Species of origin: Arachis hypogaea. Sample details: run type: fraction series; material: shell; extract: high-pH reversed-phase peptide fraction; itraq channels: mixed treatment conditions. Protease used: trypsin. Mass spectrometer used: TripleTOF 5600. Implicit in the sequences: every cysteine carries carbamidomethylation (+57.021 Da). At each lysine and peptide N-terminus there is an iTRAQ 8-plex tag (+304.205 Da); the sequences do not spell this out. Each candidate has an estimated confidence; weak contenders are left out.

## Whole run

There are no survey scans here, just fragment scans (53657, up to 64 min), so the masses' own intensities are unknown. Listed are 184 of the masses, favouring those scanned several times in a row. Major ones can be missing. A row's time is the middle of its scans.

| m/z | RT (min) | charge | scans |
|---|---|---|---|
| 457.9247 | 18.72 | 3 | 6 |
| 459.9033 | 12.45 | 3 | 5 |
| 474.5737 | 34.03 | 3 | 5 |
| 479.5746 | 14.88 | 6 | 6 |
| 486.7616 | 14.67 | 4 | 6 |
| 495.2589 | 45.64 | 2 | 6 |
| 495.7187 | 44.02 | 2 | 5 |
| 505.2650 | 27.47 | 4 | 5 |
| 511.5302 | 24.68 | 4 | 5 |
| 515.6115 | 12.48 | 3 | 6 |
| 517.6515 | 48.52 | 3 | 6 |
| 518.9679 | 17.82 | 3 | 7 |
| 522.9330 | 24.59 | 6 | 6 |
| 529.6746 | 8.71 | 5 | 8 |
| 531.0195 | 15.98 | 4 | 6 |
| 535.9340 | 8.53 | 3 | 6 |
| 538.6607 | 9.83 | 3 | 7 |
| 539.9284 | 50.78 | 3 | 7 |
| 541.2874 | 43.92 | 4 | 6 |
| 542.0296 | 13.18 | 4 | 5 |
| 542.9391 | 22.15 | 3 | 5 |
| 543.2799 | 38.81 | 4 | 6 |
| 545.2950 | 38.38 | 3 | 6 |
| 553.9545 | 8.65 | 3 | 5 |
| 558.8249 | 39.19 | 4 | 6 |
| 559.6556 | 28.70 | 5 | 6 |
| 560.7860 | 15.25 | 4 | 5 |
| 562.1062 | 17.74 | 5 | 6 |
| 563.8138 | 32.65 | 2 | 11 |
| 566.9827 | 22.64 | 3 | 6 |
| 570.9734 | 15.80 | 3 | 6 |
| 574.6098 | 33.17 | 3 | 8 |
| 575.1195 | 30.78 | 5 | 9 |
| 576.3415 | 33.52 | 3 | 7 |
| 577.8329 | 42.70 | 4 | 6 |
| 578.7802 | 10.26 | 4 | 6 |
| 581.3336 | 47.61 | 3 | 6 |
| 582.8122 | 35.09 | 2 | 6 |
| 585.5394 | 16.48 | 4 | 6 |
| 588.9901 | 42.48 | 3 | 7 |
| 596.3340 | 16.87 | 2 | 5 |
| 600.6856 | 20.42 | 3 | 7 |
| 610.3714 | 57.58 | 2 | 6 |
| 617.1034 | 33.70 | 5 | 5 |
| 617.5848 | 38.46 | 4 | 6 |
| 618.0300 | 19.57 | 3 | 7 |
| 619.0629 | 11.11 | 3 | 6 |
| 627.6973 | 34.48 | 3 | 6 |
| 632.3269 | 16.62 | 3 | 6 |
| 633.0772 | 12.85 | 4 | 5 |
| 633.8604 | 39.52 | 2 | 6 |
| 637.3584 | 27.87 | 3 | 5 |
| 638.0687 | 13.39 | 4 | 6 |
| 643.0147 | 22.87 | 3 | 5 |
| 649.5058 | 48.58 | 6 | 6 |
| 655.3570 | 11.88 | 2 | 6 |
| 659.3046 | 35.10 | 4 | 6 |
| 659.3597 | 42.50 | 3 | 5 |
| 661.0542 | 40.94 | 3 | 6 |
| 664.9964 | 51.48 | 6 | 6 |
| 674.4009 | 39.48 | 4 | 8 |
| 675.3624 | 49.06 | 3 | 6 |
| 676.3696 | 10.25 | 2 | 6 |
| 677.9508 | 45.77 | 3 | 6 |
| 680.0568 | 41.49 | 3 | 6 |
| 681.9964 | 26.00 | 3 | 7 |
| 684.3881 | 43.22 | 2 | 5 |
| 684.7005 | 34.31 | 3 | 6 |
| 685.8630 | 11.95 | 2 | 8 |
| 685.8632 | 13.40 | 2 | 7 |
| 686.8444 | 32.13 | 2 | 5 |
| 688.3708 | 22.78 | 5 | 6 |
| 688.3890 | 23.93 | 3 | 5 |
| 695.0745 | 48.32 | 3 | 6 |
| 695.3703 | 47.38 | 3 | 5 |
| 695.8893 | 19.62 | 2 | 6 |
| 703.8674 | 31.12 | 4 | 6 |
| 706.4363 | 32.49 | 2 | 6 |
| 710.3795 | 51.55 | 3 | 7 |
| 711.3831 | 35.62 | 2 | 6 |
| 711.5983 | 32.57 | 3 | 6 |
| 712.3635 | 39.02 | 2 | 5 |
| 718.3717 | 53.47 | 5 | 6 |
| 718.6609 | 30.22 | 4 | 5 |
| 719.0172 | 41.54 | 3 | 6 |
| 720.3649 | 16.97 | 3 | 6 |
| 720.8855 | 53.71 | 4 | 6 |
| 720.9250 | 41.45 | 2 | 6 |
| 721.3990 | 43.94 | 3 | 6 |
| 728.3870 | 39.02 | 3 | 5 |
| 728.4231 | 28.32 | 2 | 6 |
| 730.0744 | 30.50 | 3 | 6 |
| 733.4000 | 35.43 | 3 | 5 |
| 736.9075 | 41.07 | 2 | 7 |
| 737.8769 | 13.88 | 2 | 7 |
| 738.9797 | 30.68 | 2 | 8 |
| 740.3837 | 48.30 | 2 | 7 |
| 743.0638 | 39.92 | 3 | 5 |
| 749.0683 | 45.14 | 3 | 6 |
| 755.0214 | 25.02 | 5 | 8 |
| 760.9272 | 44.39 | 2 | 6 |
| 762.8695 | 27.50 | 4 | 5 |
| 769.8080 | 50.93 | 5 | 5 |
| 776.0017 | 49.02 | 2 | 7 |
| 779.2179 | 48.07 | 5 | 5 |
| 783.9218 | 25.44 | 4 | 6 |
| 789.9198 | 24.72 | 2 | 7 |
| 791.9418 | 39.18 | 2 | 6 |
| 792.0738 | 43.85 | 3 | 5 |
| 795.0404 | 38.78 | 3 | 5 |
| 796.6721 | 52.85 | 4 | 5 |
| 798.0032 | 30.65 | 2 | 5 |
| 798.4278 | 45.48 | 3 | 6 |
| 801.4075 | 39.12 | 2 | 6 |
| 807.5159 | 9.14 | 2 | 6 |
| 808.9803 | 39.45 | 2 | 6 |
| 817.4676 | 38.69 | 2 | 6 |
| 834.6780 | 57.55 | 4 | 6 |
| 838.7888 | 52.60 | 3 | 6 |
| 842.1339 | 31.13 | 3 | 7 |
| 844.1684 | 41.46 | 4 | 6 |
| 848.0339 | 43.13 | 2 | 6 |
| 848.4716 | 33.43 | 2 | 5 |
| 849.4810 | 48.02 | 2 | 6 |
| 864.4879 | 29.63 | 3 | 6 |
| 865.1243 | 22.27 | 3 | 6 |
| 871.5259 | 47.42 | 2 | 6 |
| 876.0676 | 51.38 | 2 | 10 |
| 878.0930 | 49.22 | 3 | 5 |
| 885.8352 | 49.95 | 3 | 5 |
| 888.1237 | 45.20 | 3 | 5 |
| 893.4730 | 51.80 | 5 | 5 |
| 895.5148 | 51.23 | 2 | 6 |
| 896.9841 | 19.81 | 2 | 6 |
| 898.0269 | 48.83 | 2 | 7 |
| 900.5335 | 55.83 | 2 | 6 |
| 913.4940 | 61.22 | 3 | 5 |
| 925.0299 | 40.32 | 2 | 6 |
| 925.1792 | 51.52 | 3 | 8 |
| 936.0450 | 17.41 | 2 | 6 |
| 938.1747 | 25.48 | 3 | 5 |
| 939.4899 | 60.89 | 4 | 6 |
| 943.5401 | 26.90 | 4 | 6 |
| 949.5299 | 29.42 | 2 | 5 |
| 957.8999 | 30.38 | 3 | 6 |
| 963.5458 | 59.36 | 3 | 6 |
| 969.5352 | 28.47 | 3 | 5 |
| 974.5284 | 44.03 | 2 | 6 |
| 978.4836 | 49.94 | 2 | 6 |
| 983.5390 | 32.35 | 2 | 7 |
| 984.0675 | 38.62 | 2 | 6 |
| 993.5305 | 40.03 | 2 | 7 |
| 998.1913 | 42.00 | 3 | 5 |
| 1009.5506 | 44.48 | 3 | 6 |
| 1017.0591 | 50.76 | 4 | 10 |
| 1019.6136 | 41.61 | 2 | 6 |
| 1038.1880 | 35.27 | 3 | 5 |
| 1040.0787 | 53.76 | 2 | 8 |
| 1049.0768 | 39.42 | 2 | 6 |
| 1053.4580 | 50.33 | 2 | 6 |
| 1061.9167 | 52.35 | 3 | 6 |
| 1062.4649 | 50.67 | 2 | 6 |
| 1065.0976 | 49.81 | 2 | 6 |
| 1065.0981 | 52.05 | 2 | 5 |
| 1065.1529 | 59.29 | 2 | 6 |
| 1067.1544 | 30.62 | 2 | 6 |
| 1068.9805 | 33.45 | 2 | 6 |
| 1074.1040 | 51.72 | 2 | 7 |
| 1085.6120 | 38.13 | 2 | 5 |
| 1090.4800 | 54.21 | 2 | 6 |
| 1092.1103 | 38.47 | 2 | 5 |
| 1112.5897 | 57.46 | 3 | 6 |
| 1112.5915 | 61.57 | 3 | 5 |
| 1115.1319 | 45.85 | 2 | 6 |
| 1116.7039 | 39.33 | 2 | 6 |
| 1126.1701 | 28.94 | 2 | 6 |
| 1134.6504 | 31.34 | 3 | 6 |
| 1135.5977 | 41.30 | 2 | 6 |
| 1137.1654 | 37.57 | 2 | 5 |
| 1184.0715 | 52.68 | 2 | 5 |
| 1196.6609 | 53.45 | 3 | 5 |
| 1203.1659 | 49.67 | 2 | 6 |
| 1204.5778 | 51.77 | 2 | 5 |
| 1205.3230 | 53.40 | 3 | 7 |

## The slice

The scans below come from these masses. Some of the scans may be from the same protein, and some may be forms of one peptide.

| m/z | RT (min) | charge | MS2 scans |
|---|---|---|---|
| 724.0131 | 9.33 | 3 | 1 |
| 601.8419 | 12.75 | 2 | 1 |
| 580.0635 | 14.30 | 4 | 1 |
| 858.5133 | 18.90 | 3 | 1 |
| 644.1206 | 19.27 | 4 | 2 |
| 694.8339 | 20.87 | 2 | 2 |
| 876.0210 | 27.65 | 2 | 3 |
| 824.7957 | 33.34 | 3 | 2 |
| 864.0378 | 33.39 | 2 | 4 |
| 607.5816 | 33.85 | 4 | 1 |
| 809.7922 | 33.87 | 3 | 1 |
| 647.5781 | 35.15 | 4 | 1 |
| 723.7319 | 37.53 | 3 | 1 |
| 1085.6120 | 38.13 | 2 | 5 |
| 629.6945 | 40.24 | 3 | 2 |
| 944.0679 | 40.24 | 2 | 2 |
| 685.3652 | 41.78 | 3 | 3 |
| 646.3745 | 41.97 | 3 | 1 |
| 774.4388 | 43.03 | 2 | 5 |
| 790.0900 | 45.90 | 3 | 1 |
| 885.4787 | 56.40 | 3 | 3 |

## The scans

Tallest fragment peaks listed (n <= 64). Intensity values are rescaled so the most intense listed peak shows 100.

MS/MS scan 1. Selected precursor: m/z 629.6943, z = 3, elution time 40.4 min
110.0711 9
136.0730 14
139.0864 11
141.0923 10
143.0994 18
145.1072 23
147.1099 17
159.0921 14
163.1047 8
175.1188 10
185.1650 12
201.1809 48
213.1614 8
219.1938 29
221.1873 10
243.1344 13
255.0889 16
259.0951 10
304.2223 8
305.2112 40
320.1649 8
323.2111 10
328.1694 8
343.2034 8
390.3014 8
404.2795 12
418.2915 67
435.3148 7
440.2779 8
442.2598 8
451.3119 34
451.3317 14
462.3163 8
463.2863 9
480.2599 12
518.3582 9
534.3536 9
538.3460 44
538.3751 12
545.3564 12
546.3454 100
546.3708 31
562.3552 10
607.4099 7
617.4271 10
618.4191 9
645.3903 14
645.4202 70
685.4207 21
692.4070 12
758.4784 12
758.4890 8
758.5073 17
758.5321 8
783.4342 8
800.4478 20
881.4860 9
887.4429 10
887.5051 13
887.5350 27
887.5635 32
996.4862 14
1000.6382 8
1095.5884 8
Peptide candidates:
1. IQVLELSDFSK	0.99
Peaks accounted for: 451.3119 -> y1 +K, 538.3460 -> y2 +S, 685.4207 -> y3 +F, 800.4478 -> y4 +D, 418.2915 -> b1 +I, 546.3454 -> b2 +Q, 645.4202 -> b3 +V, 758.5073 -> b4 +L, 887.5635 -> b5 +E, 1000.6382 -> b6 +L, 783.4342 -> y4-17, 390.3014 -> a1, 518.3582 -> a2, 617.4271 -> a3, 243.1344 -> LE internal, 305.2112 -> tag ion

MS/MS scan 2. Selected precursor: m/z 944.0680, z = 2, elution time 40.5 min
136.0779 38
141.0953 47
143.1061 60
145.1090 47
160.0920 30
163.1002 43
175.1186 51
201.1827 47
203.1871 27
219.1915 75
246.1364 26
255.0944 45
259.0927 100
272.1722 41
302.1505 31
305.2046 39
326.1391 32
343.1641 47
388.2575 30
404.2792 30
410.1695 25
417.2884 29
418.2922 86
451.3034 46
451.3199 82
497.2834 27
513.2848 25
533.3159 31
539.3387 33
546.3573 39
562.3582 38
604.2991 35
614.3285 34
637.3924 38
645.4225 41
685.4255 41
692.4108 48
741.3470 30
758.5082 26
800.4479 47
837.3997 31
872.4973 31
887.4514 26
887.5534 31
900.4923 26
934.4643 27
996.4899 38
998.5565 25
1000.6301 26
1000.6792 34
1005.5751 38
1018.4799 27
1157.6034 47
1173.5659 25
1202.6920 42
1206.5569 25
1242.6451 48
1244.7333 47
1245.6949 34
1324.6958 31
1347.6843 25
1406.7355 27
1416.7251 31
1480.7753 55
Same neutral mass as scan 1, in a different charge state and at about the same time. Shared peaks include that scan's b2, b3, b4, b5, b6, y1, y3 and y4.
Peptide candidates:
1. IQVLELSDFSK	0.99
Peaks accounted for: 451.3199 -> y1 +K, 685.4255 -> y3 +FS, 800.4479 -> y4 +D, 418.2922 -> b1 +I, 546.3573 -> b2 +Q, 645.4225 -> b3 +V, 758.5082 -> b4 +L, 887.5534 -> b5 +E, 1000.6301 -> b6 +L, 1202.6920 -> b8 +SD

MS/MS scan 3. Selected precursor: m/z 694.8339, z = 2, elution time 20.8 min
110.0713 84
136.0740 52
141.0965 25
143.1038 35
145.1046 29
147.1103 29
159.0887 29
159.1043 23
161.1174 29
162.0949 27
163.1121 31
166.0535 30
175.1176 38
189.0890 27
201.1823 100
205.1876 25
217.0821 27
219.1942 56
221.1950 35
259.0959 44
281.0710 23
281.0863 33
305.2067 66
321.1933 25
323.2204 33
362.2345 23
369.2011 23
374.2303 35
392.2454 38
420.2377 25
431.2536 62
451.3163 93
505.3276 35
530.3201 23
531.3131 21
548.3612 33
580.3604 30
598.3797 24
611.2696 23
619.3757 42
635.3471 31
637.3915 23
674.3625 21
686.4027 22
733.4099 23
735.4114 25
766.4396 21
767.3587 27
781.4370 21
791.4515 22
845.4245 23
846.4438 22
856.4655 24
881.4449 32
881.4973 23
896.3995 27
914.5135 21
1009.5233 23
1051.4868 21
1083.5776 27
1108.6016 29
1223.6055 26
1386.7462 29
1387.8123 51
Peptide candidates:
1. SINFDQVDM[+15.9949]	0.90
Peaks accounted for: 166.0535 -> y1 +M[+15.9949], 392.2454 -> b1 +S, 505.3276 -> b2 +I, 619.3757 -> b3 +N, 766.4396 -> b4 +F, 1009.5233 -> b6 +DQ, 1108.6016 -> b7 +V, 1223.6055 -> b8 +D, 217.0821 -> y2-64

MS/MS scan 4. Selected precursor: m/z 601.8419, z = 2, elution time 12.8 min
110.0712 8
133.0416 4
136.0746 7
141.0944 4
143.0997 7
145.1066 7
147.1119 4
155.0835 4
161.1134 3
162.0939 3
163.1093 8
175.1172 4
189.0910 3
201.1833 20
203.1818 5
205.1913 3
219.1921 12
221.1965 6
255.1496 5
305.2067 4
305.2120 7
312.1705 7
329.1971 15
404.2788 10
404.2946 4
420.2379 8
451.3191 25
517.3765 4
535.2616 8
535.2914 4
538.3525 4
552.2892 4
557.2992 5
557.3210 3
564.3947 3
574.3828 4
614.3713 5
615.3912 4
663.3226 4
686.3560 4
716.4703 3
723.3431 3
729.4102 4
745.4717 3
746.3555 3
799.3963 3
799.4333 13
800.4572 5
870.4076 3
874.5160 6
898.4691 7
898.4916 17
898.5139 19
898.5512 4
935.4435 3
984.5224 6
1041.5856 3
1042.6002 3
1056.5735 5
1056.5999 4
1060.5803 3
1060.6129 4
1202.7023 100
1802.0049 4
Peptide candidates:
1. VIEVEGPR	0.99
Peaks accounted for: 175.1172 -> y1 +R, 329.1971 -> y3 +GP, 557.2992 -> y5 +VE, 686.3560 -> y6 +E, 799.4333 -> y7 +I, 404.2788 -> b1 +V, 745.4717 -> b4 +IEV, 874.5160 -> b5 +E, 255.1496 -> y2-17, 312.1705 -> y3-17, 1202.7023 -> p, 305.2120 -> tag ion

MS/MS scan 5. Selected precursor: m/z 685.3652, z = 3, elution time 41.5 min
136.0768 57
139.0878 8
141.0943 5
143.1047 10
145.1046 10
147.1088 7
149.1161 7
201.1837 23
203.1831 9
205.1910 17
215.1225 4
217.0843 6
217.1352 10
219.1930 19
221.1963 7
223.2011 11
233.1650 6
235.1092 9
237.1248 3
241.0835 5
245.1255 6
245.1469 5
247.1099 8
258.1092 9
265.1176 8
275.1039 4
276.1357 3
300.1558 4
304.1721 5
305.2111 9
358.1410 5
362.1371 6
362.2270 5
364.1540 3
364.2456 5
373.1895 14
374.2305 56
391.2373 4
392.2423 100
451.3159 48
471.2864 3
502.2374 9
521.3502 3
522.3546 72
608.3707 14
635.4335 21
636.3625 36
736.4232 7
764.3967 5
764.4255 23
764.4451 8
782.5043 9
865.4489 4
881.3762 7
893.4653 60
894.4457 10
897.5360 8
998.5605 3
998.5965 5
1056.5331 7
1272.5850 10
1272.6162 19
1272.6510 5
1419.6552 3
Peptide candidates:
1. SPFQEYTDFLAK	0.99
Peaks accounted for: 451.3159 -> y1 +K, 522.3546 -> y2 +A, 635.4335 -> y3 +L, 782.5043 -> y4 +F, 897.5360 -> y5 +D, 998.5965 -> y6 +T, 392.2423 -> b1 +S, 636.3625 -> b3 +PF, 764.4255 -> b4 +Q, 893.4653 -> b5 +E, 1056.5331 -> b6 +Y, 1272.6162 -> b8 +TD, 1419.6552 -> b9 +F, 471.2864 -> b2-18, 364.2456 -> a1, 608.3707 -> a3, 736.4232 -> a4, 237.1248 -> YT-28 internal, 258.1092 -> QE internal, 265.1176 -> YT internal, 276.1357 -> FQ internal, 373.1895 -> PFQ internal, 136.0768 -> imm Y, 305.2111 -> tag ion

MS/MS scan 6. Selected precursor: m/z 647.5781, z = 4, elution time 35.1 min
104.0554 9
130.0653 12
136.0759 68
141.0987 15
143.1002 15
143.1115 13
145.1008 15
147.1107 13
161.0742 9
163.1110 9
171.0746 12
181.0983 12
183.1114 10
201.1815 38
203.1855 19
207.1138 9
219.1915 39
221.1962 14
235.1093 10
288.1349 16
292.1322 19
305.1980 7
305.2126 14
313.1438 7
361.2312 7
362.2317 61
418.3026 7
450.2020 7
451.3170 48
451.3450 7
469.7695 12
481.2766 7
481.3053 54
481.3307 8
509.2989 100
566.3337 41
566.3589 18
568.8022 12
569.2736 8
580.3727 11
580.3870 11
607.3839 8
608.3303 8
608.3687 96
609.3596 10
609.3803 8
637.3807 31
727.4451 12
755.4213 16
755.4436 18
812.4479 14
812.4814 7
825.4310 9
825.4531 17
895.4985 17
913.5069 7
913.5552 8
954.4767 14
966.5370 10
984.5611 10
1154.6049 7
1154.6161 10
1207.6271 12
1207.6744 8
Peptide candidates:
1. GFVFGTATSAYQVEGMADK	0.99
Peaks accounted for: 451.3170 -> y1 +K, 637.3807 -> y3 +AD, 825.4531 -> y5 +GM, 954.4767 -> y6 +E, 362.2317 -> b1 +G, 509.2989 -> b2 +F, 608.3687 -> b3 +V, 755.4436 -> b4 +F, 812.4479 -> b5 +G, 913.5069 -> b6 +T, 984.5611 -> b7 +A, 895.4985 -> b6-18, 966.5370 -> b7-18, 1154.6161 -> b9-18, 481.3053 -> a2, 580.3727 -> a3, 727.4451 -> a4, 207.1138 -> AY-28 internal, 235.1093 -> AY internal, 104.0554 -> imm M, 136.0759 -> imm Y, 305.2126 -> tag ion

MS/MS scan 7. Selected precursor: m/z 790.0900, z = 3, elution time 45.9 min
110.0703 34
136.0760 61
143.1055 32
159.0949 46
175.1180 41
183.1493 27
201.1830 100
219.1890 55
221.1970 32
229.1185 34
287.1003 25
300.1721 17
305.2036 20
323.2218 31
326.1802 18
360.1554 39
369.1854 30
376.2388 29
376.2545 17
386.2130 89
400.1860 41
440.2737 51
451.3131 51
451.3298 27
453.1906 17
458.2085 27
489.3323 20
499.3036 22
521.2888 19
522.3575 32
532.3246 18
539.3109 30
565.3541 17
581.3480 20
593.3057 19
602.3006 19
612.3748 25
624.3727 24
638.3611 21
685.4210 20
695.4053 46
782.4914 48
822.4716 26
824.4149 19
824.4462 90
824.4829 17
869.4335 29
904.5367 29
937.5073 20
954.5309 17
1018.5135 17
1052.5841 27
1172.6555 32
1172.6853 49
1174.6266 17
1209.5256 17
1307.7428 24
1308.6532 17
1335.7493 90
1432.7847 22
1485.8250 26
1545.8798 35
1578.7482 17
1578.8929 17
Peptide candidates:
1. ATFAEIDAANYDGLLLPGGR	0.99
Peaks accounted for: 175.1180 -> y1 +R, 386.2130 -> y4 +PGG, 499.3036 -> y5 +L, 612.3748 -> y6 +L, 782.4914 -> y8 +GL, 1174.6266 -> y11 +NYD, 376.2545 -> b1 +A, 624.3727 -> b3 +TF, 695.4053 -> b4 +A, 824.4462 -> b5 +E, 1308.6532 -> b10, 369.1854 -> y4-17, 136.0760 -> imm Y

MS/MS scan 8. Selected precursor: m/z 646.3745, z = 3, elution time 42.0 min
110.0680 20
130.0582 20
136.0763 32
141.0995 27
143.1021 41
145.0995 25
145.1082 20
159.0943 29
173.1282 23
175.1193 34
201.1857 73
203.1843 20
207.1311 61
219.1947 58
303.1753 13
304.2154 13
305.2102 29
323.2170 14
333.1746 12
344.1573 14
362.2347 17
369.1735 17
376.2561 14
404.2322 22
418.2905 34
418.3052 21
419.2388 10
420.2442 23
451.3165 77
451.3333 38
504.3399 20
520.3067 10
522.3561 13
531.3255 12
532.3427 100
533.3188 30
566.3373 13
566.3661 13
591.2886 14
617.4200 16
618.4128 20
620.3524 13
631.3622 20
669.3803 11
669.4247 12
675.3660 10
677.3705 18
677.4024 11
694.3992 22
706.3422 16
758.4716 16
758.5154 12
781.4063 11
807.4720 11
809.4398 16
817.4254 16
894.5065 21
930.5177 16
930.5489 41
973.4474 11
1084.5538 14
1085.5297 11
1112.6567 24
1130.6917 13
Peptide candidates:
1. LNIIGDISLQDK	0.99
Peaks accounted for: 451.3165 -> y1 +K, 566.3373 -> y2 +D, 694.3992 -> y3 +Q, 807.4720 -> y4 +L, 894.5065 -> y5 +S, 418.2905 -> b1 +L, 532.3427 -> b2 +N, 758.5154 -> b4 +II, 930.5489 -> b6 +GD, 1130.6917 -> b8 +IS, 677.3705 -> y3-17, 1112.6567 -> b8-18, 504.3399 -> a2, 617.4200 -> a3, 305.2102 -> tag ion

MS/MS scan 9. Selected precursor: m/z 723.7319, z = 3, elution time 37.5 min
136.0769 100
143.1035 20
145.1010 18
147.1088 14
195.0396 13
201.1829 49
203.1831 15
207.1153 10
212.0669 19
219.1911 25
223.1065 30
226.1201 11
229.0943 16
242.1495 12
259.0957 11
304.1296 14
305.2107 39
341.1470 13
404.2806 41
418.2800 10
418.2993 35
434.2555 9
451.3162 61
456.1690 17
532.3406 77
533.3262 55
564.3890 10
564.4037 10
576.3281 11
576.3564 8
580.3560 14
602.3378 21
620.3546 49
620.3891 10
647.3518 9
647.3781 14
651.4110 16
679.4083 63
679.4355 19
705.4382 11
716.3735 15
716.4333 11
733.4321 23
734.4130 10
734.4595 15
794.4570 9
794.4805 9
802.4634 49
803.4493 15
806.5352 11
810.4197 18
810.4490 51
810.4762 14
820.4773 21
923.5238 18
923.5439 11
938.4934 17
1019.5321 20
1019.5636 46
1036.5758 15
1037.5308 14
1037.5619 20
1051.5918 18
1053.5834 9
Peptide candidates:
1. VQFMLQVPQDDIK	0.99
Peaks accounted for: 451.3162 -> y1 +K, 564.4037 -> y2 +I, 679.4355 -> y3 +D, 794.4570 -> y4 +D, 1019.5636 -> y6 +PQ, 404.2806 -> b1 +V, 532.3406 -> b2 +Q, 679.4083 -> b3 +F, 810.4490 -> b4 +M, 923.5238 -> b5 +L, 1051.5918 -> b6 +Q, 651.4110 -> a3, 341.1470 -> PQD internal, 305.2107 -> tag ion

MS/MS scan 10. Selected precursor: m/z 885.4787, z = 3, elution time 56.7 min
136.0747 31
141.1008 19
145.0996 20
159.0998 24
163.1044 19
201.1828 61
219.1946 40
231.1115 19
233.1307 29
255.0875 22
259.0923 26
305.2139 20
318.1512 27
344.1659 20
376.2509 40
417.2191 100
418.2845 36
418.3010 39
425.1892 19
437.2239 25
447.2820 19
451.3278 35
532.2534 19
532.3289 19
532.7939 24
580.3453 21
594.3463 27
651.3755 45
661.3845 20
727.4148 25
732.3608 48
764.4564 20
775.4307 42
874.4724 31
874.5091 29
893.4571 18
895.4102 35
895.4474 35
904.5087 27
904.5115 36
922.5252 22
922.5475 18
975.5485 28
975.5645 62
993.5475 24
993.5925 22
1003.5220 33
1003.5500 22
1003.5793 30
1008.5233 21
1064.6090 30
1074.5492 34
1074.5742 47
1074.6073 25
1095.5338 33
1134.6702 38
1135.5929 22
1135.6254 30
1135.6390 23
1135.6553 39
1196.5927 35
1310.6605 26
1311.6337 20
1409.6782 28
Peptide candidates:
1. INENVEAPYGFLEFFEK	0.90
Peaks accounted for: 451.3278 -> y1 +K, 727.4148 -> y3 +FE, 418.3010 -> b1 +I, 661.3845 -> b3 +NE, 775.4307 -> b4 +N, 874.5091 -> b5 +V, 1003.5500 -> b6 +E, 1074.5742 -> b7 +A, 975.5485 -> a6, 136.0747 -> imm Y, 305.2139 -> tag ion

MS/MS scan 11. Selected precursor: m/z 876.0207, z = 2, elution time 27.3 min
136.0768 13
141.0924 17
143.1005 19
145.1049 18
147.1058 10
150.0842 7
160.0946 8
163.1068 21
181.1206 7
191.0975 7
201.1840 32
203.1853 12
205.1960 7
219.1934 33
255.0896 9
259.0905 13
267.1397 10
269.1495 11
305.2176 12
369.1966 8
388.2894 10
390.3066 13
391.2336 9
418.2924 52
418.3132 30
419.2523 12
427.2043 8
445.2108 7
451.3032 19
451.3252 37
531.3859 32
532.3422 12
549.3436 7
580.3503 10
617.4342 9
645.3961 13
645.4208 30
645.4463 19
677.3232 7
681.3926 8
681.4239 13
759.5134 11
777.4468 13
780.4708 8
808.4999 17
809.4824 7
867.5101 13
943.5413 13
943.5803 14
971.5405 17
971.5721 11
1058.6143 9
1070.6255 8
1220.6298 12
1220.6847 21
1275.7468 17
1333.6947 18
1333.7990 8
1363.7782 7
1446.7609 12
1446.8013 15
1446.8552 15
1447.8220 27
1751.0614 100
Peptide candidates:
1. LINYYVTEK	0.99
Peaks accounted for: 451.3252 -> y1 +K, 580.3503 -> y2 +E, 780.4708 -> y4 +VT, 943.5413 -> y5 +Y, 1220.6298 -> y7 +NY, 418.2924 -> b1 +L, 531.3859 -> b2 +I, 645.4208 -> b3 +N, 808.4999 -> b4 +Y, 971.5405 -> b5 +Y, 1070.6255 -> b6 +V, 390.3066 -> a1, 617.4342 -> a3, 867.5101 -> p-17(2+), 136.0768 -> imm Y

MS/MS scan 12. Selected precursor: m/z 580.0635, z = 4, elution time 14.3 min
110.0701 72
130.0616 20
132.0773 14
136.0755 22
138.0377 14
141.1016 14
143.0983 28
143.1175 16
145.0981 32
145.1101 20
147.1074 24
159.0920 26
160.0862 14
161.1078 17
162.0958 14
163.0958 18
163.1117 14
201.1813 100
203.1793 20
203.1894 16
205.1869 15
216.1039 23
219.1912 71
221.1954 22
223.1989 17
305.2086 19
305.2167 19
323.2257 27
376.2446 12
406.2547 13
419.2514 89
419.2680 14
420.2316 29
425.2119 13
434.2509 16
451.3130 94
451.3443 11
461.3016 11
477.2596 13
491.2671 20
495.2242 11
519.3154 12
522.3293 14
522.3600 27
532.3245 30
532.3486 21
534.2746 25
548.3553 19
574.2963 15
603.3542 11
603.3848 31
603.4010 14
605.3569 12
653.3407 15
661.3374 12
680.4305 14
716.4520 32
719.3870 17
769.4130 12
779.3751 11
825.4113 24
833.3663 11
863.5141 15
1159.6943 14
Peptide candidates:
1. NLALFQHHDGVTGTAK	0.99
Peaks accounted for: 451.3130 -> y1 +K, 522.3600 -> y2 +A, 680.4305 -> y4 +GT, 419.2514 -> b1 +N, 532.3486 -> b2 +L, 603.3848 -> b3 +A, 716.4520 -> b4 +L, 863.5141 -> b5 +F, 719.3870 -> b10(2+), 110.0701 -> imm H, 305.2167 -> tag ion

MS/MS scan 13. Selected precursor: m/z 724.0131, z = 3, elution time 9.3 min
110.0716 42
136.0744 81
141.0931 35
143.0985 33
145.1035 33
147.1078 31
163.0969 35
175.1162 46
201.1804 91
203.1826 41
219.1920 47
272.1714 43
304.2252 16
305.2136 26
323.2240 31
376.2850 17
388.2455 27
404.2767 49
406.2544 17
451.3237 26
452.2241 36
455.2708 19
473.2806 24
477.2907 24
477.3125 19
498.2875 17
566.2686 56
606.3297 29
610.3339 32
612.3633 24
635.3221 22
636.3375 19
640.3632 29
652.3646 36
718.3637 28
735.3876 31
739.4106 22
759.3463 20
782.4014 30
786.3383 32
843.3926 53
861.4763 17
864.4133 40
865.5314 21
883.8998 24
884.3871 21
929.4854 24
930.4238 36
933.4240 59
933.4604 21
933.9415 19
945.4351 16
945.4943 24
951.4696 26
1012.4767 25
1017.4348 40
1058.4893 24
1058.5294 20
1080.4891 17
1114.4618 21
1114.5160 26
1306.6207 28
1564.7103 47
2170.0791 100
Peptide candidates:
1. VSDEESEQYFHSRPR	0.99
Peaks accounted for: 175.1162 -> y1 +R, 272.1714 -> y2 +P, 652.3646 -> y5 +HSR, 1306.6207 -> y10, 1564.7103 -> y12 +EE, 883.8998 -> y14(2+) +SD, 404.2767 -> b1 +V, 606.3297 -> b3 +SD, 735.3876 -> b4 +E, 864.4133 -> b5 +E, 951.4696 -> b6 +S, 1080.4891 -> b7 +E, 498.2875 -> y4-17, 782.4014 -> y6-17, 933.4604 -> b6-18, 376.2850 -> a1, 110.0716 -> imm H, 136.0744 -> imm Y, 305.2136 -> tag ion
Further peaks fit a co-eluting peptide: TAYSSDEPSSGGYGGGYGR/3 at m/z 724.66, with 452.2241 -> y4, 566.2686 -> y6, 1017.4348 -> y11, 1058.4893 -> b7

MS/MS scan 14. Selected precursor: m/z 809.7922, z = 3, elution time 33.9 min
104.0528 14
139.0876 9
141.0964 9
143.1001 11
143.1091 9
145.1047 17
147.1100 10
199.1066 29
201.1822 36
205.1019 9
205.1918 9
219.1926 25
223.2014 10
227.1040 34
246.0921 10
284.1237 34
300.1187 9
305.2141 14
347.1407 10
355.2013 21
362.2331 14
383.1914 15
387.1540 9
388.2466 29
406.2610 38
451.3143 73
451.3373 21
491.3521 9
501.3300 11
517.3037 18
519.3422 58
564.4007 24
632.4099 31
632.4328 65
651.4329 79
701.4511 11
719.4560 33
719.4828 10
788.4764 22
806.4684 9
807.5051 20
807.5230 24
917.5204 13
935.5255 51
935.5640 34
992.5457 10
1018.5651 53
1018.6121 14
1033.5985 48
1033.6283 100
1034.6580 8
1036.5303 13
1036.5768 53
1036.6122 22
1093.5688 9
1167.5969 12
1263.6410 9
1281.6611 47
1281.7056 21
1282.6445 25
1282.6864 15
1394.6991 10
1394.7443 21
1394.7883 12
Peptide candidates:
1. TILSSETMNIPEGVSIK	0.99
Peaks accounted for: 451.3143 -> y1 +K, 564.4007 -> y2 +I, 651.4329 -> y3 +S, 807.5230 -> y5 +GV, 1033.6283 -> y7 +PE, 517.3037 -> y7(2+), 406.2610 -> b1 +T, 519.3422 -> b2 +I, 632.4328 -> b3 +L, 719.4560 -> b4 +S, 935.5255 -> b6 +SE, 1036.5768 -> b7 +T, 1281.6611 -> b9 +MN, 1394.7443 -> b10 +I, 501.3300 -> b2-18, 701.4511 -> b4-18, 788.4764 -> b5-18, 917.5204 -> b6-18, 1018.5651 -> b7-18, 1263.6410 -> b9-18, 491.3521 -> a2, 199.1066 -> PE-28 internal, 227.1040 -> PE internal, 246.0921 -> MN internal, 284.1237 -> PEG internal, 383.1914 -> PEGV internal, 104.0528 -> imm M, 305.2141 -> tag ion

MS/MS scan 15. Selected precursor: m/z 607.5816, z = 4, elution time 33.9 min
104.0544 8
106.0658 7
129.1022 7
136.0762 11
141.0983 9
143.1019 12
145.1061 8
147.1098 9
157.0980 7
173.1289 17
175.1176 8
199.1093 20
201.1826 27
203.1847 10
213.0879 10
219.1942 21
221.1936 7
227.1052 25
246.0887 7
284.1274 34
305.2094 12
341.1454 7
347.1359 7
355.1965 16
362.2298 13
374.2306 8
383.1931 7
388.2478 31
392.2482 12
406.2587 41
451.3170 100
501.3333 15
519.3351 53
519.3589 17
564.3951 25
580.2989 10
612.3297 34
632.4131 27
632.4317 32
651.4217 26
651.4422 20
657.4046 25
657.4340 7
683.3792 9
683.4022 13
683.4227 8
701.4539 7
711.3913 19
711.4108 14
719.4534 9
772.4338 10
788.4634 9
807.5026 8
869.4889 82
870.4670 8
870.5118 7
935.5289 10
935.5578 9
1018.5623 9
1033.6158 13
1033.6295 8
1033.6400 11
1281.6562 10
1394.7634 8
The same neutral mass as scan 14, at another charge and at about the same time. Shared peaks include that scan's b4, b6, b9, b10, y1, y2, y3 and y7.
Peptide candidates:
1. TILSSETMNIPEGVSIK	0.99
Peaks accounted for: 451.3170 -> y1 +K, 564.3951 -> y2 +I, 651.4422 -> y3 +S, 1033.6158 -> y7, 406.2587 -> b1 +T, 519.3351 -> b2 +I, 632.4317 -> b3 +L, 719.4534 -> b4 +S, 935.5289 -> b6 +SE, 1281.6562 -> b9 +TMN, 1394.7634 -> b10 +I, 501.3333 -> b2-18, 701.4539 -> b4-18, 1018.5623 -> b7-18, 347.1359 -> TMN internal, 383.1931 -> PEGV internal, 104.0544 -> imm M, 305.2094 -> tag ion

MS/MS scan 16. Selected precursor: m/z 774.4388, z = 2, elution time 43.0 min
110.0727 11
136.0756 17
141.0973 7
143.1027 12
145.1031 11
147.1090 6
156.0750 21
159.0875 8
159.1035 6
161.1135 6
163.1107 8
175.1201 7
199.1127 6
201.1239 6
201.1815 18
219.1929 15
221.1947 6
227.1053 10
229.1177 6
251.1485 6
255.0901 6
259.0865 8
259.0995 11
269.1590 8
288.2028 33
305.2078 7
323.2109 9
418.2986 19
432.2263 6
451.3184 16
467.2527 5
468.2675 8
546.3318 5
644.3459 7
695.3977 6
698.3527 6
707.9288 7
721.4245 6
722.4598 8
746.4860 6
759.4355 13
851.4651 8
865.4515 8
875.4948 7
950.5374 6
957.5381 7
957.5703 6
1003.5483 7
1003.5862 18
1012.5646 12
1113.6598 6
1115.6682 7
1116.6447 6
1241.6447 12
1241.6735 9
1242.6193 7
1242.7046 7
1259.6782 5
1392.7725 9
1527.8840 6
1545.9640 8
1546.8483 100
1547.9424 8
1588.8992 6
Peptide candidates:
1. IQSLEQIYLH	0.99
Peaks accounted for: 156.0750 -> y1 +H, 269.1590 -> y2 +L, 432.2263 -> y3 +Y, 418.2986 -> b1 +I, 746.4860 -> b4 +QSL, 1003.5862 -> b6 +EQ, 1116.6447 -> b7 +I, 110.0727 -> imm H, 136.0756 -> imm Y

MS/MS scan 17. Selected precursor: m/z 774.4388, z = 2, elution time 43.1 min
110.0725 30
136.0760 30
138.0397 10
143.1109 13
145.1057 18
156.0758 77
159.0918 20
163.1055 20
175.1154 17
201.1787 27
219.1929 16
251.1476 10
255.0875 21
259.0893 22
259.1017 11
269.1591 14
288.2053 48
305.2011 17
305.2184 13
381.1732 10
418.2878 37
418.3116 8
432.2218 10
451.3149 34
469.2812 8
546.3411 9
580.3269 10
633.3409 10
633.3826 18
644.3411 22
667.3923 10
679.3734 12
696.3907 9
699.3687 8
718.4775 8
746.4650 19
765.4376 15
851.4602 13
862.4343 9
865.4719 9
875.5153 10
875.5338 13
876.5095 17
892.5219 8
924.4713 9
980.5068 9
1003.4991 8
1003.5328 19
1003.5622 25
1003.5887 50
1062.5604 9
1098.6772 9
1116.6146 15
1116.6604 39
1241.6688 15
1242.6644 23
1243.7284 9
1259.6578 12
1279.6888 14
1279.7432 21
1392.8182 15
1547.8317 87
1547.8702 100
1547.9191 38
The same precursor as scan 16 and at about the same time. The peaks in common include scan 16's b1, b7, y1, y2 and y3.
Peptide candidates:
1. IQSLEQIYLH	0.99
Peaks accounted for: 156.0758 -> y1 +H, 269.1591 -> y2 +L, 432.2218 -> y3 +Y, 418.2878 -> b1 +I, 633.3826 -> b3 +QS, 746.4650 -> b4 +L, 875.5153 -> b5 +E, 1003.5622 -> b6 +Q, 1116.6604 -> b7 +I, 1279.6888 -> b8 +Y, 1392.8182 -> b9 +L, 251.1476 -> y2-18, 718.4775 -> a4, 765.4376 -> p-18(2+), 1547.8702 -> p, 110.0725 -> imm H, 136.0760 -> imm Y

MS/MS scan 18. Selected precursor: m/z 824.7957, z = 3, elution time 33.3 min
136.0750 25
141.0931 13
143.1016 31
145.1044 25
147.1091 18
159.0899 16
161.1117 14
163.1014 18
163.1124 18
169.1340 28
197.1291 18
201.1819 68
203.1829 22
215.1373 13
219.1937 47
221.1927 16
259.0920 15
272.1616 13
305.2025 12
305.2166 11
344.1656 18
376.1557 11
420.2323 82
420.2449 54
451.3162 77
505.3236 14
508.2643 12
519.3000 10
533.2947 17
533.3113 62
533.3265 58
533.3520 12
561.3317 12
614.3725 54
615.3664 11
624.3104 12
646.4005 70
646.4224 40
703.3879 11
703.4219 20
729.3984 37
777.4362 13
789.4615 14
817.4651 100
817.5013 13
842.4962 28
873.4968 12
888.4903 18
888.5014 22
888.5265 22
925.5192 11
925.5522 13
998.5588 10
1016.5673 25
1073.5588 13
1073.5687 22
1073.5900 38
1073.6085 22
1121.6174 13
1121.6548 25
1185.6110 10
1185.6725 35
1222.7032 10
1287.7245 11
Peptide candidates:
1. DLIGNAQGLTPVM[+15.9949]LDYK	0.99
Peaks accounted for: 451.3162 -> y1 +K, 614.3725 -> y2 +Y, 729.3984 -> y3 +D, 842.4962 -> y4 +L, 1185.6725 -> y7 +PVM[+15.9949], 420.2449 -> b1 +D, 533.3265 -> b2 +L, 646.4005 -> b3 +I, 703.4219 -> b4 +G, 817.4651 -> b5 +N, 888.5014 -> b6 +A, 1016.5673 -> b7 +Q, 1073.5900 -> b8 +G, 1287.7245 -> b10 +LT, 1121.6548 -> y7-64, 1222.7032 -> y8-64, 998.5588 -> b7-18, 505.3236 -> a2, 169.1340 -> PV-28 internal, 197.1291 -> PV internal, 215.1373 -> LT internal, 272.1616 -> GLT internal, 344.1656 -> PVM[+15.9949] internal, 376.1557 -> M[+15.9949]LD internal, 136.0750 -> imm Y

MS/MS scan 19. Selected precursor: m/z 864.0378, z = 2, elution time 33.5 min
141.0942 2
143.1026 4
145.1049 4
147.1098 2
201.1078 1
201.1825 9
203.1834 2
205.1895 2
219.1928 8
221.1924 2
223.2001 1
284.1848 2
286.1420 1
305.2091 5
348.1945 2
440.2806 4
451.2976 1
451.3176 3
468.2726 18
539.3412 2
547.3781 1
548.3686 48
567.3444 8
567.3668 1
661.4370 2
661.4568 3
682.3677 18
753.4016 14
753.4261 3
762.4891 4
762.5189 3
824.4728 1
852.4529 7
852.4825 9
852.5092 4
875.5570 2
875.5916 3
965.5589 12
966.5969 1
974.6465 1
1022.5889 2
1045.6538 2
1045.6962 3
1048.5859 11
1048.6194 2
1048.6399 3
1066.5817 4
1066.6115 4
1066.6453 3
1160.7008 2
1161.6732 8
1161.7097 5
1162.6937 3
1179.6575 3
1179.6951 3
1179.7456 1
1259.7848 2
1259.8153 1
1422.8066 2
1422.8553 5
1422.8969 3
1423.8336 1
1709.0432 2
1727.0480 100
Peptide candidates:
1. YVDAVLTIPK	0.99
Peaks accounted for: 451.3176 -> y1 +K, 548.3686 -> y2 +P, 661.4568 -> y3 +I, 762.4891 -> y4 +T, 875.5916 -> y5 +L, 974.6465 -> y6 +V, 1045.6962 -> y7 +A, 1160.7008 -> y8 +D, 1259.7848 -> y9 +V, 468.2726 -> b1 +Y, 567.3444 -> b2 +V, 682.3677 -> b3 +D, 753.4016 -> b4 +A, 852.4825 -> b5 +V, 965.5589 -> b6 +L, 1066.6115 -> b7 +T, 1179.6951 -> b8 +I, 1048.5859 -> b7-18, 1161.6732 -> b8-18, 440.2806 -> a1, 539.3412 -> a2, 1727.0480 -> p

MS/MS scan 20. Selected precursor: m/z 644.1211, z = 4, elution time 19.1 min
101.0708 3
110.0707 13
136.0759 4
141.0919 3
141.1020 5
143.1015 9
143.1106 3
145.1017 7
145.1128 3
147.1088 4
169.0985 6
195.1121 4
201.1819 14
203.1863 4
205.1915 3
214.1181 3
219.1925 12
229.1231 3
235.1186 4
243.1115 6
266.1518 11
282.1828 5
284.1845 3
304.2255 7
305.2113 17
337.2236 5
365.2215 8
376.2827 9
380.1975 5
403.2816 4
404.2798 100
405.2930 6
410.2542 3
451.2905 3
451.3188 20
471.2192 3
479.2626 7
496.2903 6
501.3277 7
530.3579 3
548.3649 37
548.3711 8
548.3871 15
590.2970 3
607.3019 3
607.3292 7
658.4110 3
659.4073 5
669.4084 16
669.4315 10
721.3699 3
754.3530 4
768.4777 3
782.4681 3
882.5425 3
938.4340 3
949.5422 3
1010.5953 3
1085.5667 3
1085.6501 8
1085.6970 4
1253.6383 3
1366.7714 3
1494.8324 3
Peptide candidates:
1. VPPAVNQVELHPALQQPK	0.99
Peaks accounted for: 451.3188 -> y1 +K, 548.3711 -> y2 +P, 1085.6501 -> y7, 782.4681 -> y11(2+), 404.2798 -> b1 +V, 501.3277 -> b2 +P, 669.4315 -> b4 +PA, 768.4777 -> b5 +V, 882.5425 -> b6 +N, 1010.5953 -> b7 +Q, 949.5422 -> b15(2+), 530.3579 -> y2-18, 659.4073 -> y3-17, 376.2827 -> a1, 266.1518 -> PPA internal, 282.1828 -> PAL internal, 365.2215 -> PPAV internal, 471.2192 -> NQVE internal, 479.2626 -> VELH internal, 101.0708 -> imm Q, 110.0707 -> imm H, 305.2113 -> tag ion

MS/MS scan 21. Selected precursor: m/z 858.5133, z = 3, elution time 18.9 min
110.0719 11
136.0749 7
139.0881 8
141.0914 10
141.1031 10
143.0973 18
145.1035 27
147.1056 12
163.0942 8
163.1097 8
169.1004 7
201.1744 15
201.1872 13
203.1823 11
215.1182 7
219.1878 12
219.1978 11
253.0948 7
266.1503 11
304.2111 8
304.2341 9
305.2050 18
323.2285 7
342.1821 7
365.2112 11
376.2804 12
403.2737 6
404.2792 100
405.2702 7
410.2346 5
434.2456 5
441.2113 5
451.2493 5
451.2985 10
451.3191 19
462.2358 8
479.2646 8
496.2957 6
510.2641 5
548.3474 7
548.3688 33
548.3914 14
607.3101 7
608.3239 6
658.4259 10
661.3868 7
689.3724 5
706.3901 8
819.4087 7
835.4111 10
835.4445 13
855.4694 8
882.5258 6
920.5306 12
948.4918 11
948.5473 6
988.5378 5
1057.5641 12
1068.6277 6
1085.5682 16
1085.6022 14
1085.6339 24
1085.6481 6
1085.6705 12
The same neutral mass as scan 20, in a different charge state and at about the same time. Recurring here: scan 20's b1, b6, y1, y2 and y7.
Peptide candidates:
1. VPPAVNQVELHPALQQPK	0.90
Peaks accounted for: 451.3191 -> y1 +K, 548.3688 -> y2 +P, 1085.6705 -> y7, 1085.6022 -> y17(2+), 404.2792 -> b1 +V, 882.5258 -> b6, 1068.6277 -> y7-17, 376.2804 -> a1, 266.1503 -> PPA internal, 510.2641 -> PAVNQ internal, 110.0719 -> imm H

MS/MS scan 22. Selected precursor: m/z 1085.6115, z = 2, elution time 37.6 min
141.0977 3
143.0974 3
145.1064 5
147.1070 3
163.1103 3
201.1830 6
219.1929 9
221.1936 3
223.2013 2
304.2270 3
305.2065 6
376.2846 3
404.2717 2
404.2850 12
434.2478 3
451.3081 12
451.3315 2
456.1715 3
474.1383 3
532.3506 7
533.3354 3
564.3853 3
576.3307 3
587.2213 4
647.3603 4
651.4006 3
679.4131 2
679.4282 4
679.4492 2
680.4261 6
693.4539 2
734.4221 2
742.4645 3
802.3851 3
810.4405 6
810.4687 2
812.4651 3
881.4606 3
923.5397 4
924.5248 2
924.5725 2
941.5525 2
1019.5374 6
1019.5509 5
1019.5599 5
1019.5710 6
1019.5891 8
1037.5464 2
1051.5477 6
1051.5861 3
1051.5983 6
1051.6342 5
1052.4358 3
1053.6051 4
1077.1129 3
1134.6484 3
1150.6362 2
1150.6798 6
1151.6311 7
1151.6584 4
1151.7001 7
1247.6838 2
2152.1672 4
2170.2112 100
Peptide candidates:
1. VQFMLQVPQDDIK with an M+1 precursor	0.80
Peaks accounted for: 679.4282 -> y3 +DIK, 1019.5710 -> y6 +PQD, 404.2850 -> b1 +V, 532.3506 -> b2 +Q, 679.4131 -> b3 +F, 810.4405 -> b4 +M, 923.5397 -> b5 +L, 1051.5861 -> b6 +Q, 1150.6798 -> b7 +V, 376.2846 -> a1, 651.4006 -> a3, 680.4261 -> y3 isotope

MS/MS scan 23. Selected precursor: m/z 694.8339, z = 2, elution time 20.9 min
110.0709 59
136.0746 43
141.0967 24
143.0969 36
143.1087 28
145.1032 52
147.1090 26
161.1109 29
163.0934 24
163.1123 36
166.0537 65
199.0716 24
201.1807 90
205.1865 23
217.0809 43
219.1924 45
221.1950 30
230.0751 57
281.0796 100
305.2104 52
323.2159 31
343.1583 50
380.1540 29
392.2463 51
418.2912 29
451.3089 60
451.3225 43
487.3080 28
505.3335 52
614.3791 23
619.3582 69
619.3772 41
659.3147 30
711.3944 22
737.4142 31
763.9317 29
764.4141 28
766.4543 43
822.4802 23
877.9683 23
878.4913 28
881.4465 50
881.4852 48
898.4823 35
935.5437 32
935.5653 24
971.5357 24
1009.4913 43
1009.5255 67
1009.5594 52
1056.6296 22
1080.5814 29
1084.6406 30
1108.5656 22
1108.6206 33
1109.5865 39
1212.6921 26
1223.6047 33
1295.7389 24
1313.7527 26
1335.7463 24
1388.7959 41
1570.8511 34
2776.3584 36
The same precursor as scan 3 and at about the same time. Shared peaks include that scan's b1, b2, b3, b4, b6, b8 and y1.
Peptide candidates:
1. SINFDQVDM[+15.9949]	0.99
Peaks accounted for: 166.0537 -> y1 +M[+15.9949], 281.0796 -> y2 +D, 380.1540 -> y3 +V, 392.2463 -> b1 +S, 505.3335 -> b2 +I, 619.3772 -> b3 +N, 766.4543 -> b4 +F, 1009.5255 -> b6 +DQ, 1223.6047 -> b8 +VD, 217.0809 -> y2-64

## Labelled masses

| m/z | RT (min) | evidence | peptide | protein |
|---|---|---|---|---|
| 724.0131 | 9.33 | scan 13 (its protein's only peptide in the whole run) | VSDEESEQYFHSRPR | NAD(P)H-hydrate epimerase (A0A445BTK6) (rests on one peptide) |
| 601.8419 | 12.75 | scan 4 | VIEVEGPR | Large ribosomal subunit protein uL6 alpha-beta domain-containing protein (A0A445DIT9) |
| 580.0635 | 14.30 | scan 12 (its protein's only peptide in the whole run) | NLALFQHHDGVTGTAK | Alpha-mannosidase (A0A445B3J8) (rests on one peptide) |
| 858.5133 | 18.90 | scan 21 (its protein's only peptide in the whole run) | VPPAVNQVELHPALQQPK | NADP-dependent oxidoreductase domain-containing protein (A0A445AJH5) (rests on one peptide) |
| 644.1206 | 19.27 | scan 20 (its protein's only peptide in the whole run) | VPPAVNQVELHPALQQPK | NADP-dependent oxidoreductase domain-containing protein (A0A445AJH5) (rests on one peptide) |
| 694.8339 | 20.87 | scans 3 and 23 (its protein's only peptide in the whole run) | SINFDQVDM[+15.9949] | ABC-type xenobiotic transporter (A0A445BCC1) (rests on one peptide) |
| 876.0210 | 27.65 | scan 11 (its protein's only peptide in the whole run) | LINYYVTEK | Sedoheptulose-1,7-bisphosphatase, chloroplastic (A0A445C7I8) (rests on one peptide) |
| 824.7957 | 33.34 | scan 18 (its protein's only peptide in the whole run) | DLIGNAQGLTPVM[+15.9949]LDYK | Phosphoserine aminotransferase (A0A444WUY4) (rests on one peptide) |
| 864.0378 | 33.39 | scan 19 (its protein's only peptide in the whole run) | YVDAVLTIPK | UDP-arabinopyranose mutase (A0A445D5H5) (rests on one peptide) |
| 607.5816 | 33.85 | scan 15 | TILSSETMNIPEGVSIK | Large ribosomal subunit protein uL6 alpha-beta domain-containing protein (A0A445DIT9) |
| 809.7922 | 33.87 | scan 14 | TILSSETMNIPEGVSIK | Large ribosomal subunit protein uL6 alpha-beta domain-containing protein (A0A445DIT9) |
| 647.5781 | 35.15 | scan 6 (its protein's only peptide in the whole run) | GFVFGTATSAYQVEGMADK | Beta-glucosidase (A0A444Z0X0) (rests on one peptide) |
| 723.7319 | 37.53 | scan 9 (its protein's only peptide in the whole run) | VQFMLQVPQDDIK | Outer envelope pore protein 37, chloroplastic (A0A445EKL3) (rests on one peptide) |
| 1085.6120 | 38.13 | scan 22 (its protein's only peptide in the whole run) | VQFMLQVPQDDIK with an M+1 precursor (uncertain) | Outer envelope pore protein 37, chloroplastic (A0A445EKL3), if the peptide is right (rests on one peptide) |
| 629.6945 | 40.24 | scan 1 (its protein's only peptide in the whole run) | IQVLELSDFSK | Uncharacterized protein (A0A444ZMH6) (rests on one peptide) |
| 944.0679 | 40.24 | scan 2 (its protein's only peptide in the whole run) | IQVLELSDFSK | Uncharacterized protein (A0A444ZMH6) (rests on one peptide) |
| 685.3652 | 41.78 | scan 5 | SPFQEYTDFLAK | Small ribosomal subunit protein uS5 (A0A445E7V8) |
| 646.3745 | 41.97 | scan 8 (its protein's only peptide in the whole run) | LNIIGDISLQDK | Aspartic proteinase Asp1 (A0A445BYZ7) (rests on one peptide) |
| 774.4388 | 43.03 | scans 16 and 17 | IQSLEQIYLH | Small ribosomal subunit protein uS5 (A0A445E7V8) |
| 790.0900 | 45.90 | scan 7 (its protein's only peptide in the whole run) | ATFAEIDAANYDGLLLPGGR | DJ-1/PfpI domain-containing protein (A0A445DQ50) (rests on one peptide) |
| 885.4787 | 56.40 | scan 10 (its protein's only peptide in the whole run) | INENVEAPYGFLEFFEK | Bet v I/Major latex protein domain-containing protein (A0A444YDS6) (rests on one peptide) |

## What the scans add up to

- Scans 4, 14 and 15: 2 peptides of Large ribosomal subunit protein uL6 alpha-beta domain-containing protein (Ahy_A04g020925, A0A445DIT9). These scans cover residues 3-19 and 24-31 of its 192 residues.
- Scans 5, 16 and 17: 2 peptides of Small ribosomal subunit protein uS5 (Ahy_A02g005645, A0A445E7V8). These scans cover residues 59-68 and 248-259 of its 274 residues.